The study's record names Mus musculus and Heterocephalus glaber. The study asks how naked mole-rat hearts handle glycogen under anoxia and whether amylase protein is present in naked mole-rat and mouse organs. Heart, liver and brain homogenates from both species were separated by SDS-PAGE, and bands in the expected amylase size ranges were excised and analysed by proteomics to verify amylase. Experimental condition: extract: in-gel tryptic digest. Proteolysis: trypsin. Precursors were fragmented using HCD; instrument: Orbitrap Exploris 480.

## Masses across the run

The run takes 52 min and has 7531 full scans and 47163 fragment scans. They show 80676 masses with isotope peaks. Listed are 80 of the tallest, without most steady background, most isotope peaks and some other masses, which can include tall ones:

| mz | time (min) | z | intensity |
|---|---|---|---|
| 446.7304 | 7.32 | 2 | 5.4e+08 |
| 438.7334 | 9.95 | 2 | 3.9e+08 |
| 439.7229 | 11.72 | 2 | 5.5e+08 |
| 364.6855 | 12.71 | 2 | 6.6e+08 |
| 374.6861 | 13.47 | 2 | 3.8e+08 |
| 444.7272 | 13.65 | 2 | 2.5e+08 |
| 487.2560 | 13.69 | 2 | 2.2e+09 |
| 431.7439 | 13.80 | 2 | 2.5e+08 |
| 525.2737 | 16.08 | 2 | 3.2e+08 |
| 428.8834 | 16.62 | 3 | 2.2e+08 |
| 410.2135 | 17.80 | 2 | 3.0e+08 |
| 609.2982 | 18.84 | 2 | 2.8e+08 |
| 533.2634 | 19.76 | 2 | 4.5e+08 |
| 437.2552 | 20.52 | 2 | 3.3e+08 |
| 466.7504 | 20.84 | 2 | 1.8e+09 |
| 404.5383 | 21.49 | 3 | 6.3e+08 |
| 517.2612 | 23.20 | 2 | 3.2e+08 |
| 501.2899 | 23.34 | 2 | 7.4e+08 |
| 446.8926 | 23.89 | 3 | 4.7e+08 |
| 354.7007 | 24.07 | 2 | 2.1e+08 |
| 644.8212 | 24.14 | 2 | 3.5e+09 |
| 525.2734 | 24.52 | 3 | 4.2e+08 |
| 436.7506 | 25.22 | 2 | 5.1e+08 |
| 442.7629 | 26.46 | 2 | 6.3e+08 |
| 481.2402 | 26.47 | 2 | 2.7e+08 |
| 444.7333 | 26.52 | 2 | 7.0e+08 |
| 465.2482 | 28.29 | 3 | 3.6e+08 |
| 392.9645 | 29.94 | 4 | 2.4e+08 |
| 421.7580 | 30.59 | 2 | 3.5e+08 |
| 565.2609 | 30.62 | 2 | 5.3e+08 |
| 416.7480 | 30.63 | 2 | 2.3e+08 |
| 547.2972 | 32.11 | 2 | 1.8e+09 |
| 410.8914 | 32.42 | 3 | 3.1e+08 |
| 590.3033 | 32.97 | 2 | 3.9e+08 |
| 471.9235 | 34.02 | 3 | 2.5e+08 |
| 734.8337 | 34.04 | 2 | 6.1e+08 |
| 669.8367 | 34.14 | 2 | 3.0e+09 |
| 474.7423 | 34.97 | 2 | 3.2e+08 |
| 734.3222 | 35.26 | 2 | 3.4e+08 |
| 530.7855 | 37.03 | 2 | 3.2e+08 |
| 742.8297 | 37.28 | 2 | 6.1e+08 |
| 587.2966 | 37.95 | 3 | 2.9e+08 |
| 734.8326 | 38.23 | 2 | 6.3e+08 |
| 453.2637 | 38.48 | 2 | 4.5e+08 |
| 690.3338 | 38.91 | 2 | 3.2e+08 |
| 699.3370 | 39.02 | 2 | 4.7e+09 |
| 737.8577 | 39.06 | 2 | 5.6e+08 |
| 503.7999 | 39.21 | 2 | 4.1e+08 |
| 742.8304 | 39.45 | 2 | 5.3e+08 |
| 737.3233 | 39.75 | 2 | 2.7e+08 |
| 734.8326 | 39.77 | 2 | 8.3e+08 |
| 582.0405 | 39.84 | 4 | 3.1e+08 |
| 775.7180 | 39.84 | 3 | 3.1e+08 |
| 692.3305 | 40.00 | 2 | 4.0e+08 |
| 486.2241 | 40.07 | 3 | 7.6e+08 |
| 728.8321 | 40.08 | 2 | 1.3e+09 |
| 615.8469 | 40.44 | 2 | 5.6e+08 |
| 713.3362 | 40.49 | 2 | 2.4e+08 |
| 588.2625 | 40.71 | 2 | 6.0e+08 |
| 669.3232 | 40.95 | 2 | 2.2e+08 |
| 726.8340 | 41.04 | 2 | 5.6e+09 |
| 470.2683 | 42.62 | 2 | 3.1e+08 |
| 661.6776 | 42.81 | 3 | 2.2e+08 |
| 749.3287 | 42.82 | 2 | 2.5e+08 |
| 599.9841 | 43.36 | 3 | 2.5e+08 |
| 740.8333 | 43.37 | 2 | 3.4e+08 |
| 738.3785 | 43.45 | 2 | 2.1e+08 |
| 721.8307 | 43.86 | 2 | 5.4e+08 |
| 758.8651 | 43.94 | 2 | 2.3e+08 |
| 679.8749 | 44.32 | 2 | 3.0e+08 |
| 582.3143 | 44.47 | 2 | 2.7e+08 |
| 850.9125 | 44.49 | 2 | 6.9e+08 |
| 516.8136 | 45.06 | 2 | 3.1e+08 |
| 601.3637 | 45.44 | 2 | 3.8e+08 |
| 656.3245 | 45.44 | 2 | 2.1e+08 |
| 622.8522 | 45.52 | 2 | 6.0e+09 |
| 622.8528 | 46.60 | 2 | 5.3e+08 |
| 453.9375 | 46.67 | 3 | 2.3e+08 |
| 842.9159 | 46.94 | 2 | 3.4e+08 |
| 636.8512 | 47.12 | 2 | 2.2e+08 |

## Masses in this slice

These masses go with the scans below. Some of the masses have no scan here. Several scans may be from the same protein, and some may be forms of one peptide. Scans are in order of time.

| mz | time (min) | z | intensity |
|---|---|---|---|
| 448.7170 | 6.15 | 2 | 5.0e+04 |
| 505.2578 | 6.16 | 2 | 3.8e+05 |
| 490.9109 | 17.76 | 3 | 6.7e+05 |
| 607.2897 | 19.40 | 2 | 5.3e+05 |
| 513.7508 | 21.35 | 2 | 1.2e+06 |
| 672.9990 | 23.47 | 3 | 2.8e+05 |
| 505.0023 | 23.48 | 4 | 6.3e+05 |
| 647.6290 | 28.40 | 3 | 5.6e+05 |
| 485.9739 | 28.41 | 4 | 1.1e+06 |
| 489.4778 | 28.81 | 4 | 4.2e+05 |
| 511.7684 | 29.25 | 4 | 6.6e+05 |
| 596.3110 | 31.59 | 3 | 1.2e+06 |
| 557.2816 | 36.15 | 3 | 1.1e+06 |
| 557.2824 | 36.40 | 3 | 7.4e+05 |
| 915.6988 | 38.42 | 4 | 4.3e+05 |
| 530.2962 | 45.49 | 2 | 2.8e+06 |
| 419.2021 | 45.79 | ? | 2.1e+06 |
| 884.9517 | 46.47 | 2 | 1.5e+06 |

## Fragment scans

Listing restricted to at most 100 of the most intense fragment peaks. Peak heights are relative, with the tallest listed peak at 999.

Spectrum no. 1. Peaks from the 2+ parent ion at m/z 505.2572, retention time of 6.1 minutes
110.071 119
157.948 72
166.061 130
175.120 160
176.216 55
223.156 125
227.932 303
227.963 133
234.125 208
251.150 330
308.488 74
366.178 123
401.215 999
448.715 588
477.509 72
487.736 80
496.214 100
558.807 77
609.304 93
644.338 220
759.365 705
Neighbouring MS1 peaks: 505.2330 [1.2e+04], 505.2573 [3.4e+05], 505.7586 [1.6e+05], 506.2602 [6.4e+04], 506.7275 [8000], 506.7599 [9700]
Leading candidate: LHDKDPER (secure)
Protein: Dehydrogenase/reductase SDR family member 11 (DHRS11, A0A0P6K411, Heterocephalus glaber)
Ions assigned:
175.120	y1
401.215	y3
644.338	y5
759.365	y6
448.715	y7^2+
251.150	b2
366.178	b3
609.304	b5
223.156	a2
496.214	HDKD internal
110.071	imm(H)

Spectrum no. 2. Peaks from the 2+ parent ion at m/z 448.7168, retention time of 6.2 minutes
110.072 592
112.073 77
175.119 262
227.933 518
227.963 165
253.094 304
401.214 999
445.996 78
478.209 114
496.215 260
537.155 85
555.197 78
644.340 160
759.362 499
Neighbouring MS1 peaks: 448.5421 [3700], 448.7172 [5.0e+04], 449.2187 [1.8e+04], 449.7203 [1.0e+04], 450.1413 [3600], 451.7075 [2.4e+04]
Against scan 1, the neutral mass is about 113.08 Da lighter. The two peak together, so the shorter may have broken off the longer in the ion source. Shared peaks include scan 1's y1, y3, y5 and y6. Shifted by that mass: that scan's b3 to 253.094 (b2 here), b5 to 496.215 (b4 here).
Leading candidate: HDKDPER (secure)
Protein: Dehydrogenase/reductase SDR family member 11 (DHRS11, A0A0P6K411, Heterocephalus glaber)
Ions assigned:
175.119	y1
401.214	y3
644.340	y5
759.362	y6
253.094	b2
496.215	b4
478.209	b4-H2O
110.072	imm(H)

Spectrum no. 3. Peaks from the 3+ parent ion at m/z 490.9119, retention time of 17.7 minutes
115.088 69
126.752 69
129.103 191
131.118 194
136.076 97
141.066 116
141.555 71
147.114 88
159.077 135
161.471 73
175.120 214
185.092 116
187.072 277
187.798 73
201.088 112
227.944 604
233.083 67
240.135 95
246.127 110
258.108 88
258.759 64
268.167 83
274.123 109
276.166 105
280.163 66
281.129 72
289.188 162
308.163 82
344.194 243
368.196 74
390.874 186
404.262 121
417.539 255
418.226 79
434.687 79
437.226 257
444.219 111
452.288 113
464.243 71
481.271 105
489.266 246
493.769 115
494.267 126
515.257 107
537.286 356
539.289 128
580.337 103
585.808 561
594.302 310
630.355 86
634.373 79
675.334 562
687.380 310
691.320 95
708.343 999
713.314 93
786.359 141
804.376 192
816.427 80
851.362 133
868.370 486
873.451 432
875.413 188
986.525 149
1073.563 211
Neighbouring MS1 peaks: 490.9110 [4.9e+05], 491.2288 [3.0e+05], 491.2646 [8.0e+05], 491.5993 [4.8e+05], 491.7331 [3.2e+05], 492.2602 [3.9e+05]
Leading candidate: ADNPSLGEGPEKTR (secure)
Protein: Syntaxin-binding protein 2 isoform X1 (Stxbp2, A0AAX6Q421, Heterocephalus glaber)
Ions assigned:
175.120	y1
276.166	y2
404.262	y3
630.355	y5
687.380	y6
344.194	y6^2+
816.427	y7
873.451	y8
437.226	y8^2+
986.525	y9
493.769	y9^2+
1073.563	y10
537.286	y10^2+
585.808	y11^2+
390.874	y11^3+
187.072	b2
159.077	a2
494.267	y9^2+ iso1
Probable co-eluting peptide: QKIVQAEGEAEAAK [z=3] - y1 147.114, y3 289.188, y5 489.266, y7 675.334, y8 804.376, y9 875.413

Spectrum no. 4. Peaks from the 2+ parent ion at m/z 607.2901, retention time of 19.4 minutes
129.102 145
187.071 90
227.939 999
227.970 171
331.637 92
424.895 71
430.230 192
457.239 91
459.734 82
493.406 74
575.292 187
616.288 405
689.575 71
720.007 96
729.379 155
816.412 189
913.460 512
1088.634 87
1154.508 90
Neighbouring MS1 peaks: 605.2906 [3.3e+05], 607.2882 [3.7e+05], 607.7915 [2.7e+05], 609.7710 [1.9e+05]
Relative to scan 3, the neutral mass is about 257.15 Da lighter. Recurring here: that scan's b2. Shifted by that mass, divided by the ion's charge: scan 3's y6 to 430.230 (y4 here), y8 to 616.288 (y6 here), y9 to 729.379 (y7 here), y10 to 816.412 (y8 here), y11^2+ to 457.239 (y9^2+ here).
Leading candidate: ADNPSLGEGPEK (secure)
Protein: Syntaxin-binding protein 2 isoform X1 (Stxbp2, A0AAX6Q421, Heterocephalus glaber)
Ions assigned:
430.230	y4
616.288	y6
729.379	y7
816.412	y8
913.460	y9
457.239	y9^2+
187.071	b2
129.102	y1-H2O

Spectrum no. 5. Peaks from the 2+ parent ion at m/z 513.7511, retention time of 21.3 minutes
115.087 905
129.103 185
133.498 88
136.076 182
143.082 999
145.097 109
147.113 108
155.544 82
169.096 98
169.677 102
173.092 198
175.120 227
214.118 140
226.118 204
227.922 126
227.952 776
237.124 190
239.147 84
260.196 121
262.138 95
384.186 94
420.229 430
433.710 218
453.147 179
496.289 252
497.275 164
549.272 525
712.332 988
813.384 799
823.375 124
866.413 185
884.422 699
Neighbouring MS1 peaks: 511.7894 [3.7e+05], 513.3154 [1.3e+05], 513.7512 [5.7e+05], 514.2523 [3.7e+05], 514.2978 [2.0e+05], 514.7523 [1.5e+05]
Leading candidate: AAATYEC(cam)IK (secure)
Protein: Dehydrogenase/reductase SDR family member 11 (DHRS11, A0A0P6K411, Heterocephalus glaber)
Ions assigned:
147.113	y1
260.196	y2
420.229	y3
549.272	y4
712.332	y5
813.384	y6
884.422	y7
143.082	b2
214.118	b3
129.103	y1-H2O
866.413	y7-H2O
433.710	y7-H2O^2+
115.087	a2
145.097	AT-CO internal
173.092	AT internal
453.147	YEC(cam) internal
136.076	imm(Y)

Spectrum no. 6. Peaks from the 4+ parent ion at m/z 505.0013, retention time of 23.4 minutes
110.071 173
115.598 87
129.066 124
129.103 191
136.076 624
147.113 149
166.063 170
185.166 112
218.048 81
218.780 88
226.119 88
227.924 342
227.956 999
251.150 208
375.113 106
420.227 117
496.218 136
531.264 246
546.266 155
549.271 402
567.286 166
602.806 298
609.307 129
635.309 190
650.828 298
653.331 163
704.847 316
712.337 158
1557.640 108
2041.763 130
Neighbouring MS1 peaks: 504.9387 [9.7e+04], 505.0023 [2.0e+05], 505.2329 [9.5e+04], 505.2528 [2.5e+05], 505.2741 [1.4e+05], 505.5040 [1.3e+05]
Relative to scan 5, the neutral mass is about 990.49 Da heavier. Shared peaks include that scan's y1, y3, y4 and y5.
Leading candidate: LHDKDPERAAATYEC(cam)IK (secure)
Protein: Dehydrogenase/reductase SDR family member 11 (DHRS11, A0A0P6K411, Heterocephalus glaber)
Ions assigned:
147.113	y1
420.227	y3
549.271	y4
712.337	y5
704.847	y12^2+
635.309	y16^3+
251.150	b2
609.307	b5
567.286	b10^2+
602.806	b11^2+
653.331	b12^2+
129.103	y1-H2O
531.264	y4-H2O
496.218	HDKD internal
110.071	imm(H)
136.076	imm(Y)

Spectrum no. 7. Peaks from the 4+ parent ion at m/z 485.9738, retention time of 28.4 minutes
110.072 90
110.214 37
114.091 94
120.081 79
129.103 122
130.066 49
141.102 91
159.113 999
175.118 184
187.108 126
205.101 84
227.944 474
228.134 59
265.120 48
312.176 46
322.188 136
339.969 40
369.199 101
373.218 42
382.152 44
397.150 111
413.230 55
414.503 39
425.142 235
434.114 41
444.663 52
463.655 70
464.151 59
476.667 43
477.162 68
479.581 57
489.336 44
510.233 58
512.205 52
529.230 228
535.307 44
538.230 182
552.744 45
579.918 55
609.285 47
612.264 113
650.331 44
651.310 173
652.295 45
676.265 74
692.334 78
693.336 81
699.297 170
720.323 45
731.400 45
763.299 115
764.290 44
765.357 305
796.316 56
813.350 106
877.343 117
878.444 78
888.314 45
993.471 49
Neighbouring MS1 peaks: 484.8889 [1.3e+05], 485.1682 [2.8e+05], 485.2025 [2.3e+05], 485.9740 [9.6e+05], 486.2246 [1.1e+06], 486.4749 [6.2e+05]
Leading candidate: SVDDGHIININSM(ox)C(cam)GHR (secure)
Protein: Dehydrogenase/reductase SDR family member 11 (DHRS11, A0A0P6K411, Heterocephalus glaber)
Ions assigned:
175.118	y1
312.176	y2
369.199	y3
529.230	y4
265.120	y4^2+
676.265	y5
763.299	y6
382.152	y6^2+
877.343	y7
552.744	y9^2+
609.285	y10^2+
187.108	b2
512.205	y4-NH3
612.264	y5-CH4SO
699.297	y6-CH4SO
159.113	a2
425.142	DDGH internal
110.072	imm(H)

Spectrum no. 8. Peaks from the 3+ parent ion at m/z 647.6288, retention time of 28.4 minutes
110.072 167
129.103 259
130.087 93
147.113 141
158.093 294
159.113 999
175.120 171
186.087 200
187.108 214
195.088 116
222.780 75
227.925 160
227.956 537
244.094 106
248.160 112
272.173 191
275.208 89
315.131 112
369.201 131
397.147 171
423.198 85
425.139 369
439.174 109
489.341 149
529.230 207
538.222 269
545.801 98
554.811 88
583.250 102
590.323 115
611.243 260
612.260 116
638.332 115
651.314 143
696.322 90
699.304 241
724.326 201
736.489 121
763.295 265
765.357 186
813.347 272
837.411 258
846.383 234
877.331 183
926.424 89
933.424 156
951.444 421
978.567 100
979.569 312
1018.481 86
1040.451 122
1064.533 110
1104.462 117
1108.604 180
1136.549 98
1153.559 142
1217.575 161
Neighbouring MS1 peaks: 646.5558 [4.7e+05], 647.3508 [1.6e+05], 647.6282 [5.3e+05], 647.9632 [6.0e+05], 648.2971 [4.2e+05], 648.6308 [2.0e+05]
The same neutral mass as scan 7, at another charge and at about the same time. The peaks in common include scan 7's b2, y1, y3, y4, y6 and y7.
Leading candidate: SVDDGHIININSM(ox)C(cam)GHR (secure)
Protein: Dehydrogenase/reductase SDR family member 11 (DHRS11, A0A0P6K411, Heterocephalus glaber)
Ions assigned:
175.120	y1
369.201	y3
529.230	y4
763.295	y6
877.331	y7
439.174	y7^2+
1104.462	y9
1217.575	y10
187.108	b2
611.243	b6
724.326	b7
837.411	b8
951.444	b9
1064.533	b10
158.093	y1-NH3
699.304	y6-CH4SO
813.347	y7-CH4SO
926.424	y8-CH4SO
1153.559	y10-CH4SO
159.113	a2
583.250	a6
423.198	DGHI internal
425.139	DDGH internal
110.072	imm(H)

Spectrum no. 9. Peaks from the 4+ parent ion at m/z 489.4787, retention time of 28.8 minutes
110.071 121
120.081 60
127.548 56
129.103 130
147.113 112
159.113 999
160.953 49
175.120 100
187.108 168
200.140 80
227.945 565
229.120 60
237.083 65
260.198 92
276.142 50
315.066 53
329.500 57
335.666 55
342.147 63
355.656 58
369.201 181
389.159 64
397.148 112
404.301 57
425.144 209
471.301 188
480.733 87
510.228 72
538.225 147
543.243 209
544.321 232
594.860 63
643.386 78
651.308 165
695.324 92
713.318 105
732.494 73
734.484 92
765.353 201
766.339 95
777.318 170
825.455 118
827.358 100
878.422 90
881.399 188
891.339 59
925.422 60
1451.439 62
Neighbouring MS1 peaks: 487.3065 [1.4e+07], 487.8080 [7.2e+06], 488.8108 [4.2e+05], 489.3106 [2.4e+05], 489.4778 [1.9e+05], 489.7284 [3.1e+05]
Leading candidate: SVDDGHIININSM(ox)C(pam)GHR (uncertain)
Protein: Dehydrogenase/reductase SDR family member 11 (DHRS11, A0A0P6K411, Heterocephalus glaber), if the peptide is right
Ions assigned:
175.120	y1
369.201	y3
543.243	y4
777.318	y6
389.159	y6^2+
891.339	y7
187.108	b2
713.318	y6-CH4SO
827.358	y7-CH4SO
925.422	y16-H2O^2+
159.113	a2
425.144	DDGH internal
110.071	imm(H)

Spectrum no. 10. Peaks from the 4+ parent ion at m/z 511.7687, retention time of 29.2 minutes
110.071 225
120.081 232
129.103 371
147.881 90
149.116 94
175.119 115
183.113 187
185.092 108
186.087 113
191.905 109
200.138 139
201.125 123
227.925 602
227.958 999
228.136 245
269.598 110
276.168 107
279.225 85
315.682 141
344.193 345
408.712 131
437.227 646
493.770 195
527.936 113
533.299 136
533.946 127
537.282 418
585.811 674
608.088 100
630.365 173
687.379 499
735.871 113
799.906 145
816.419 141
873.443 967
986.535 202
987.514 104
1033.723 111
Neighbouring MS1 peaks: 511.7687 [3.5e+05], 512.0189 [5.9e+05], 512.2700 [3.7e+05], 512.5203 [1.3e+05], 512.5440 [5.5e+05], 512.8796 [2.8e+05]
Relative to scan 3, the neutral mass is about 573.33 Da heavier. Shared peaks include that scan's y6^2+, y7, y8, y8^2+, y9, y9^2+, y10^2+ and y11^2+.
Leading candidate: LNAFKADNPSLGEGPEKTR (secure)
Protein: Syntaxin-binding protein 2 isoform X1 (Stxbp2, A0AAX6Q421, Heterocephalus glaber)
Ions assigned:
175.119	y1
276.168	y2
533.299	y4
630.365	y5
315.682	y5^2+
687.379	y6
344.193	y6^2+
816.419	y7
408.712	y7^2+
873.443	y8
437.227	y8^2+
986.535	y9
493.770	y9^2+
537.282	y10^2+
585.811	y11^2+
735.871	y14^2+
799.906	y15^2+
228.136	b2
200.138	a2
183.113	SL-H2O internal
185.092	PS internal
186.087	NA internal
201.125	SL internal
120.081	imm(F)

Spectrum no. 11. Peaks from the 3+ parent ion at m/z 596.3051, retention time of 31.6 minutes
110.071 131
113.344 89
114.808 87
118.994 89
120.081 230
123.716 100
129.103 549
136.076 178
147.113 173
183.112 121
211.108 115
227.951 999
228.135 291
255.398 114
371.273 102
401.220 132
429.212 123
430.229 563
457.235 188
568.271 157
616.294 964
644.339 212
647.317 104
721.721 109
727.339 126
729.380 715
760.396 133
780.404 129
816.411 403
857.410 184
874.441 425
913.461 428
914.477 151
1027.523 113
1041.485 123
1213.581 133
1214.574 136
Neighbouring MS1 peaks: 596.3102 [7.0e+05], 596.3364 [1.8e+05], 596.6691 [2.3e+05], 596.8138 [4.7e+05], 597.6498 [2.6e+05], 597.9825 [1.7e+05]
Against scan 10, the neutral mass is about 257.15 Da lighter. The peaks in common include scan 10's b2. Shifted by that mass, divided by the ion's charge: scan 10's y6 to 430.229 (y4 here), y8 to 616.294 (y6 here), y9 to 729.380 (y7 here), y11^2+ to 457.235 (y9^2+ here).
Leading candidate: LNAFKADNPSLGEGPEK (secure)
Protein: Syntaxin-binding protein 2 isoform X1 (Stxbp2, A0AAX6Q421, Heterocephalus glaber)
Ions assigned:
147.113	y1
430.229	y4
616.294	y6
729.380	y7
816.411	y8
913.461	y9
457.235	y9^2+
1027.523	y10
1213.581	y12
780.404	y15^2+
228.135	b2
760.396	b7
874.441	b8
129.103	y1-H2O
211.108	b2-NH3
429.212	b4-NH3
857.410	b8-NH3
1041.485	b10-NH3
120.081	imm(F)
1214.574	y12 iso1

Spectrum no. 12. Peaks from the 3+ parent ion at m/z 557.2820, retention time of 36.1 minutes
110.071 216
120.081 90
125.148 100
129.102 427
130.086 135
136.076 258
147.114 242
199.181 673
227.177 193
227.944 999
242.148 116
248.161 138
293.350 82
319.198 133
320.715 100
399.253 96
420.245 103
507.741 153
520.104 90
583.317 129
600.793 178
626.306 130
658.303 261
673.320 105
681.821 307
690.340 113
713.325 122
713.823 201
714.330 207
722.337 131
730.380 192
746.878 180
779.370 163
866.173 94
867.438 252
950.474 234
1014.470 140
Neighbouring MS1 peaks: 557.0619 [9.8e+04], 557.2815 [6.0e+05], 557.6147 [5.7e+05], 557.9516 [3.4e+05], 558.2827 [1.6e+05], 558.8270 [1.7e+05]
Leading candidate: ILQDSVM(ox)HFYTATK (secure)
Protein: Dehydrogenase/reductase SDR family member 11 (DHRS11, A0A0P6K411, Heterocephalus glaber)
Ions assigned:
147.114	y1
248.161	y2
319.198	y3
420.245	y4
583.317	y5
730.380	y6
867.438	y7
1014.470	y8
507.741	y8^2+
600.793	y10^2+
658.303	y11^2+
722.337	y12^2+
227.177	b2
129.102	y1-H2O
130.086	y1-NH3
950.474	y8-CH4SO
626.306	y11-CH4SO^2+
690.340	y12-CH4SO^2+
713.325	y12-H2O^2+
713.823	y12-NH3^2+
199.181	a2
110.071	imm(H)
120.081	imm(F)
136.076	imm(Y)
714.330	y12-NH3^2+ iso1

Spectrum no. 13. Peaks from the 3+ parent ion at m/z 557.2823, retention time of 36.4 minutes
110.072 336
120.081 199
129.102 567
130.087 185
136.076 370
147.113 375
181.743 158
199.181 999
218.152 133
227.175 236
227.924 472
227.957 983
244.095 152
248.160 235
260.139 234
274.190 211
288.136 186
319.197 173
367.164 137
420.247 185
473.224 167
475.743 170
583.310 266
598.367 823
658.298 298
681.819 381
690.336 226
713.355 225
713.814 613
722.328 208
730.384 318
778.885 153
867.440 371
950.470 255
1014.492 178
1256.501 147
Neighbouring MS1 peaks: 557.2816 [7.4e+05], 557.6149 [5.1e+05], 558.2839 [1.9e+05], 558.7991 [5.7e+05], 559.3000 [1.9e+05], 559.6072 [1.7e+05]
Same precursor as scan 12 and at about the same time. Shared peaks include scan 12's y2, y3, y4, y5, y6, y7, y11^2+ and y12^2+.
Leading candidate: ILQDSVM(ox)HFYTATK (secure)
Protein: Dehydrogenase/reductase SDR family member 11 (DHRS11, A0A0P6K411, Heterocephalus glaber)
Ions assigned:
147.113	y1
248.160	y2
319.197	y3
420.247	y4
583.310	y5
730.384	y6
867.440	y7
658.298	y11^2+
722.328	y12^2+
778.885	y13^2+
227.175	b2
129.102	y1-H2O
130.087	y1-NH3
713.355	y6-NH3
950.470	y8-CH4SO
690.336	y12-CH4SO^2+
713.814	y12-NH3^2+
199.181	a2
244.095	QD internal
110.072	imm(H)
120.081	imm(F)
136.076	imm(Y)

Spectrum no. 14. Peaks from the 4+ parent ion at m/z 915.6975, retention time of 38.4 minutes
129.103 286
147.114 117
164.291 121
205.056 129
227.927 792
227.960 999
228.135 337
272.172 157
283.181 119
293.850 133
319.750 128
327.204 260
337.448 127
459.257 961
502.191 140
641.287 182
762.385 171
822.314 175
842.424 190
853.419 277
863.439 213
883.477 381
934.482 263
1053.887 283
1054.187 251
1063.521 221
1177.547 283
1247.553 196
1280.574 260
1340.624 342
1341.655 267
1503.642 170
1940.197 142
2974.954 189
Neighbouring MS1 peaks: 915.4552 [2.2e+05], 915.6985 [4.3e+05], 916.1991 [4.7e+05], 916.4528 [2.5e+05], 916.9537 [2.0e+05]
Leading candidate: no confident match

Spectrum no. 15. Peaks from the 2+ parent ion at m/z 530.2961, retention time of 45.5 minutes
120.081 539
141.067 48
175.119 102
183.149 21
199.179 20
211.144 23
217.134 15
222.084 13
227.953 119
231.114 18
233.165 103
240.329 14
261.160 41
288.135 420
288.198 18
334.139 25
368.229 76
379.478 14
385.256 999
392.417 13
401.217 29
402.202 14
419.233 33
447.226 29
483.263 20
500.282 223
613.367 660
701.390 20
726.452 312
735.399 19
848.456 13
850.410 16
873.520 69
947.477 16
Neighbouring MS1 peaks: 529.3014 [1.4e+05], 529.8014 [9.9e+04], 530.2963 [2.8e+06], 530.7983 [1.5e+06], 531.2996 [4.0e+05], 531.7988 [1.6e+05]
Leading candidate: FLEGIPDLR (uncertain); else FLEGIDPLR (outside chance)
These differ by one swap of neighbours.
Protein: Meiosis inhibitor protein 1 (Mei1, Q9D4I2, Mus musculus), if the peptide is right
Ions assigned for the leading candidate:
175.119	y1
500.282	y4
613.367	y5
261.160	b2
447.226	b4
233.165	a2
183.149	IP-CO internal
211.144	IP internal
120.081	imm(F)

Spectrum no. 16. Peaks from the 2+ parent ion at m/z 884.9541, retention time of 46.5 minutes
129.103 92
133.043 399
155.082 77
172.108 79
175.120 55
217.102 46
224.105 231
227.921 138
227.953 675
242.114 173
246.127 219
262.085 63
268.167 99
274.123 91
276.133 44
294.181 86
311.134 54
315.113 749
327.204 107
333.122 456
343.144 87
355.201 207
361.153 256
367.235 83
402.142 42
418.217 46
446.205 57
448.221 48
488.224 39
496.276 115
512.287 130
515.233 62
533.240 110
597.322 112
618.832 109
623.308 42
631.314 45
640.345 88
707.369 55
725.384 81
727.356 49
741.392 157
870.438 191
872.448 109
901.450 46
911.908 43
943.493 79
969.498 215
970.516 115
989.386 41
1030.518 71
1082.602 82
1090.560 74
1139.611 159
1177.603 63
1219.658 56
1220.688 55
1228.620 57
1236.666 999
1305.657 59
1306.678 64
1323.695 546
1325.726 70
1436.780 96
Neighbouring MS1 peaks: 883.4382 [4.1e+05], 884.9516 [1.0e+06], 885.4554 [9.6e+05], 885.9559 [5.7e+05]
Leading candidate: ATC(cam)ISPGLVETQFAFK (secure)
Protein: Dehydrogenase/reductase SDR family member 11 (DHRS11, A0A0P6K411, Heterocephalus glaber)
Ions assigned:
294.181	y2
512.287	y4
640.345	y5
741.392	y6
870.438	y7
969.498	y8
1139.611	y10
1236.666	y11
618.832	y11^2+
1323.695	y12
1436.780	y13
333.122	b3
446.205	b4
533.240	b5
129.103	y1-H2O
1306.678	y12-NH3
155.082	b2-H2O
315.113	b3-H2O
515.233	b5-H2O
224.105	SPG-H2O internal
242.114	SPG internal
246.127	C(cam)I-CO internal
262.085	TC(cam) internal
268.167	PGL internal
274.123	C(cam)I internal
276.133	QF internal
343.144	C(cam)IS-H2O internal
361.153	C(cam)IS internal
367.235	PGLV internal
448.221	TQFA internal
496.276	PGLVE internal
597.322	PGLVET internal
133.043	imm(C(cam))

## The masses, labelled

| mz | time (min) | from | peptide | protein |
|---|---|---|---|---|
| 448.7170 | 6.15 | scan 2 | HDKDPER | DHRS11 |
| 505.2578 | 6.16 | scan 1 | LHDKDPER | DHRS11 |
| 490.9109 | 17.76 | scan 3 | ADNPSLGEGPEKTR | Stxbp2 |
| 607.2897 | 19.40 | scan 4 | ADNPSLGEGPEK | Stxbp2 |
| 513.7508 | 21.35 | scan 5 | AAATYEC(cam)IK | DHRS11 |
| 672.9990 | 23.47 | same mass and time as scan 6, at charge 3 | LHDKDPERAAATYEC(cam)IK | DHRS11 |
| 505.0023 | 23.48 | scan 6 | LHDKDPERAAATYEC(cam)IK | DHRS11 |
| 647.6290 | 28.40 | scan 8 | SVDDGHIININSM(ox)C(cam)GHR | DHRS11 |
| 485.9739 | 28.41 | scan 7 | SVDDGHIININSM(ox)C(cam)GHR | DHRS11 |
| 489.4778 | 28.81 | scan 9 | SVDDGHIININSM(ox)C(pam)GHR (only a guess) | DHRS11, if the peptide is right |
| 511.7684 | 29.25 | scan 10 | LNAFKADNPSLGEGPEKTR | Stxbp2 |
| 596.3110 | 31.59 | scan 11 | LNAFKADNPSLGEGPEK | Stxbp2 |
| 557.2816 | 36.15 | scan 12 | ILQDSVM(ox)HFYTATK | DHRS11 |
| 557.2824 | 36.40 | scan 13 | ILQDSVM(ox)HFYTATK | DHRS11 |
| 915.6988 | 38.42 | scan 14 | unknown | - |
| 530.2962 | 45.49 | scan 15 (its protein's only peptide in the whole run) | FLEGIPDLR (uncertain) | Mei1, if the peptide is right (rests on one peptide) |
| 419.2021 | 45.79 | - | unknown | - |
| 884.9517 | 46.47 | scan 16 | ATC(cam)ISPGLVETQFAFK | DHRS11 |

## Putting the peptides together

- Scans 1, 2, 5, 6, 7, 8, 12, 13 and 16: 7 peptides of Dehydrogenase/reductase SDR family member 11 (DHRS11, A0A0P6K411, Heterocephalus glaber). These scans cover residues 203-233 and 256-288 of its 323 residues. Scan 9 may belong here too.
- Scans 3, 4, 10 and 11: 4 peptides of Syntaxin-binding protein 2 isoform X1 (Stxbp2, A0AAX6Q421, Heterocephalus glaber). These scans cover residues 231-249 of its 666 residues.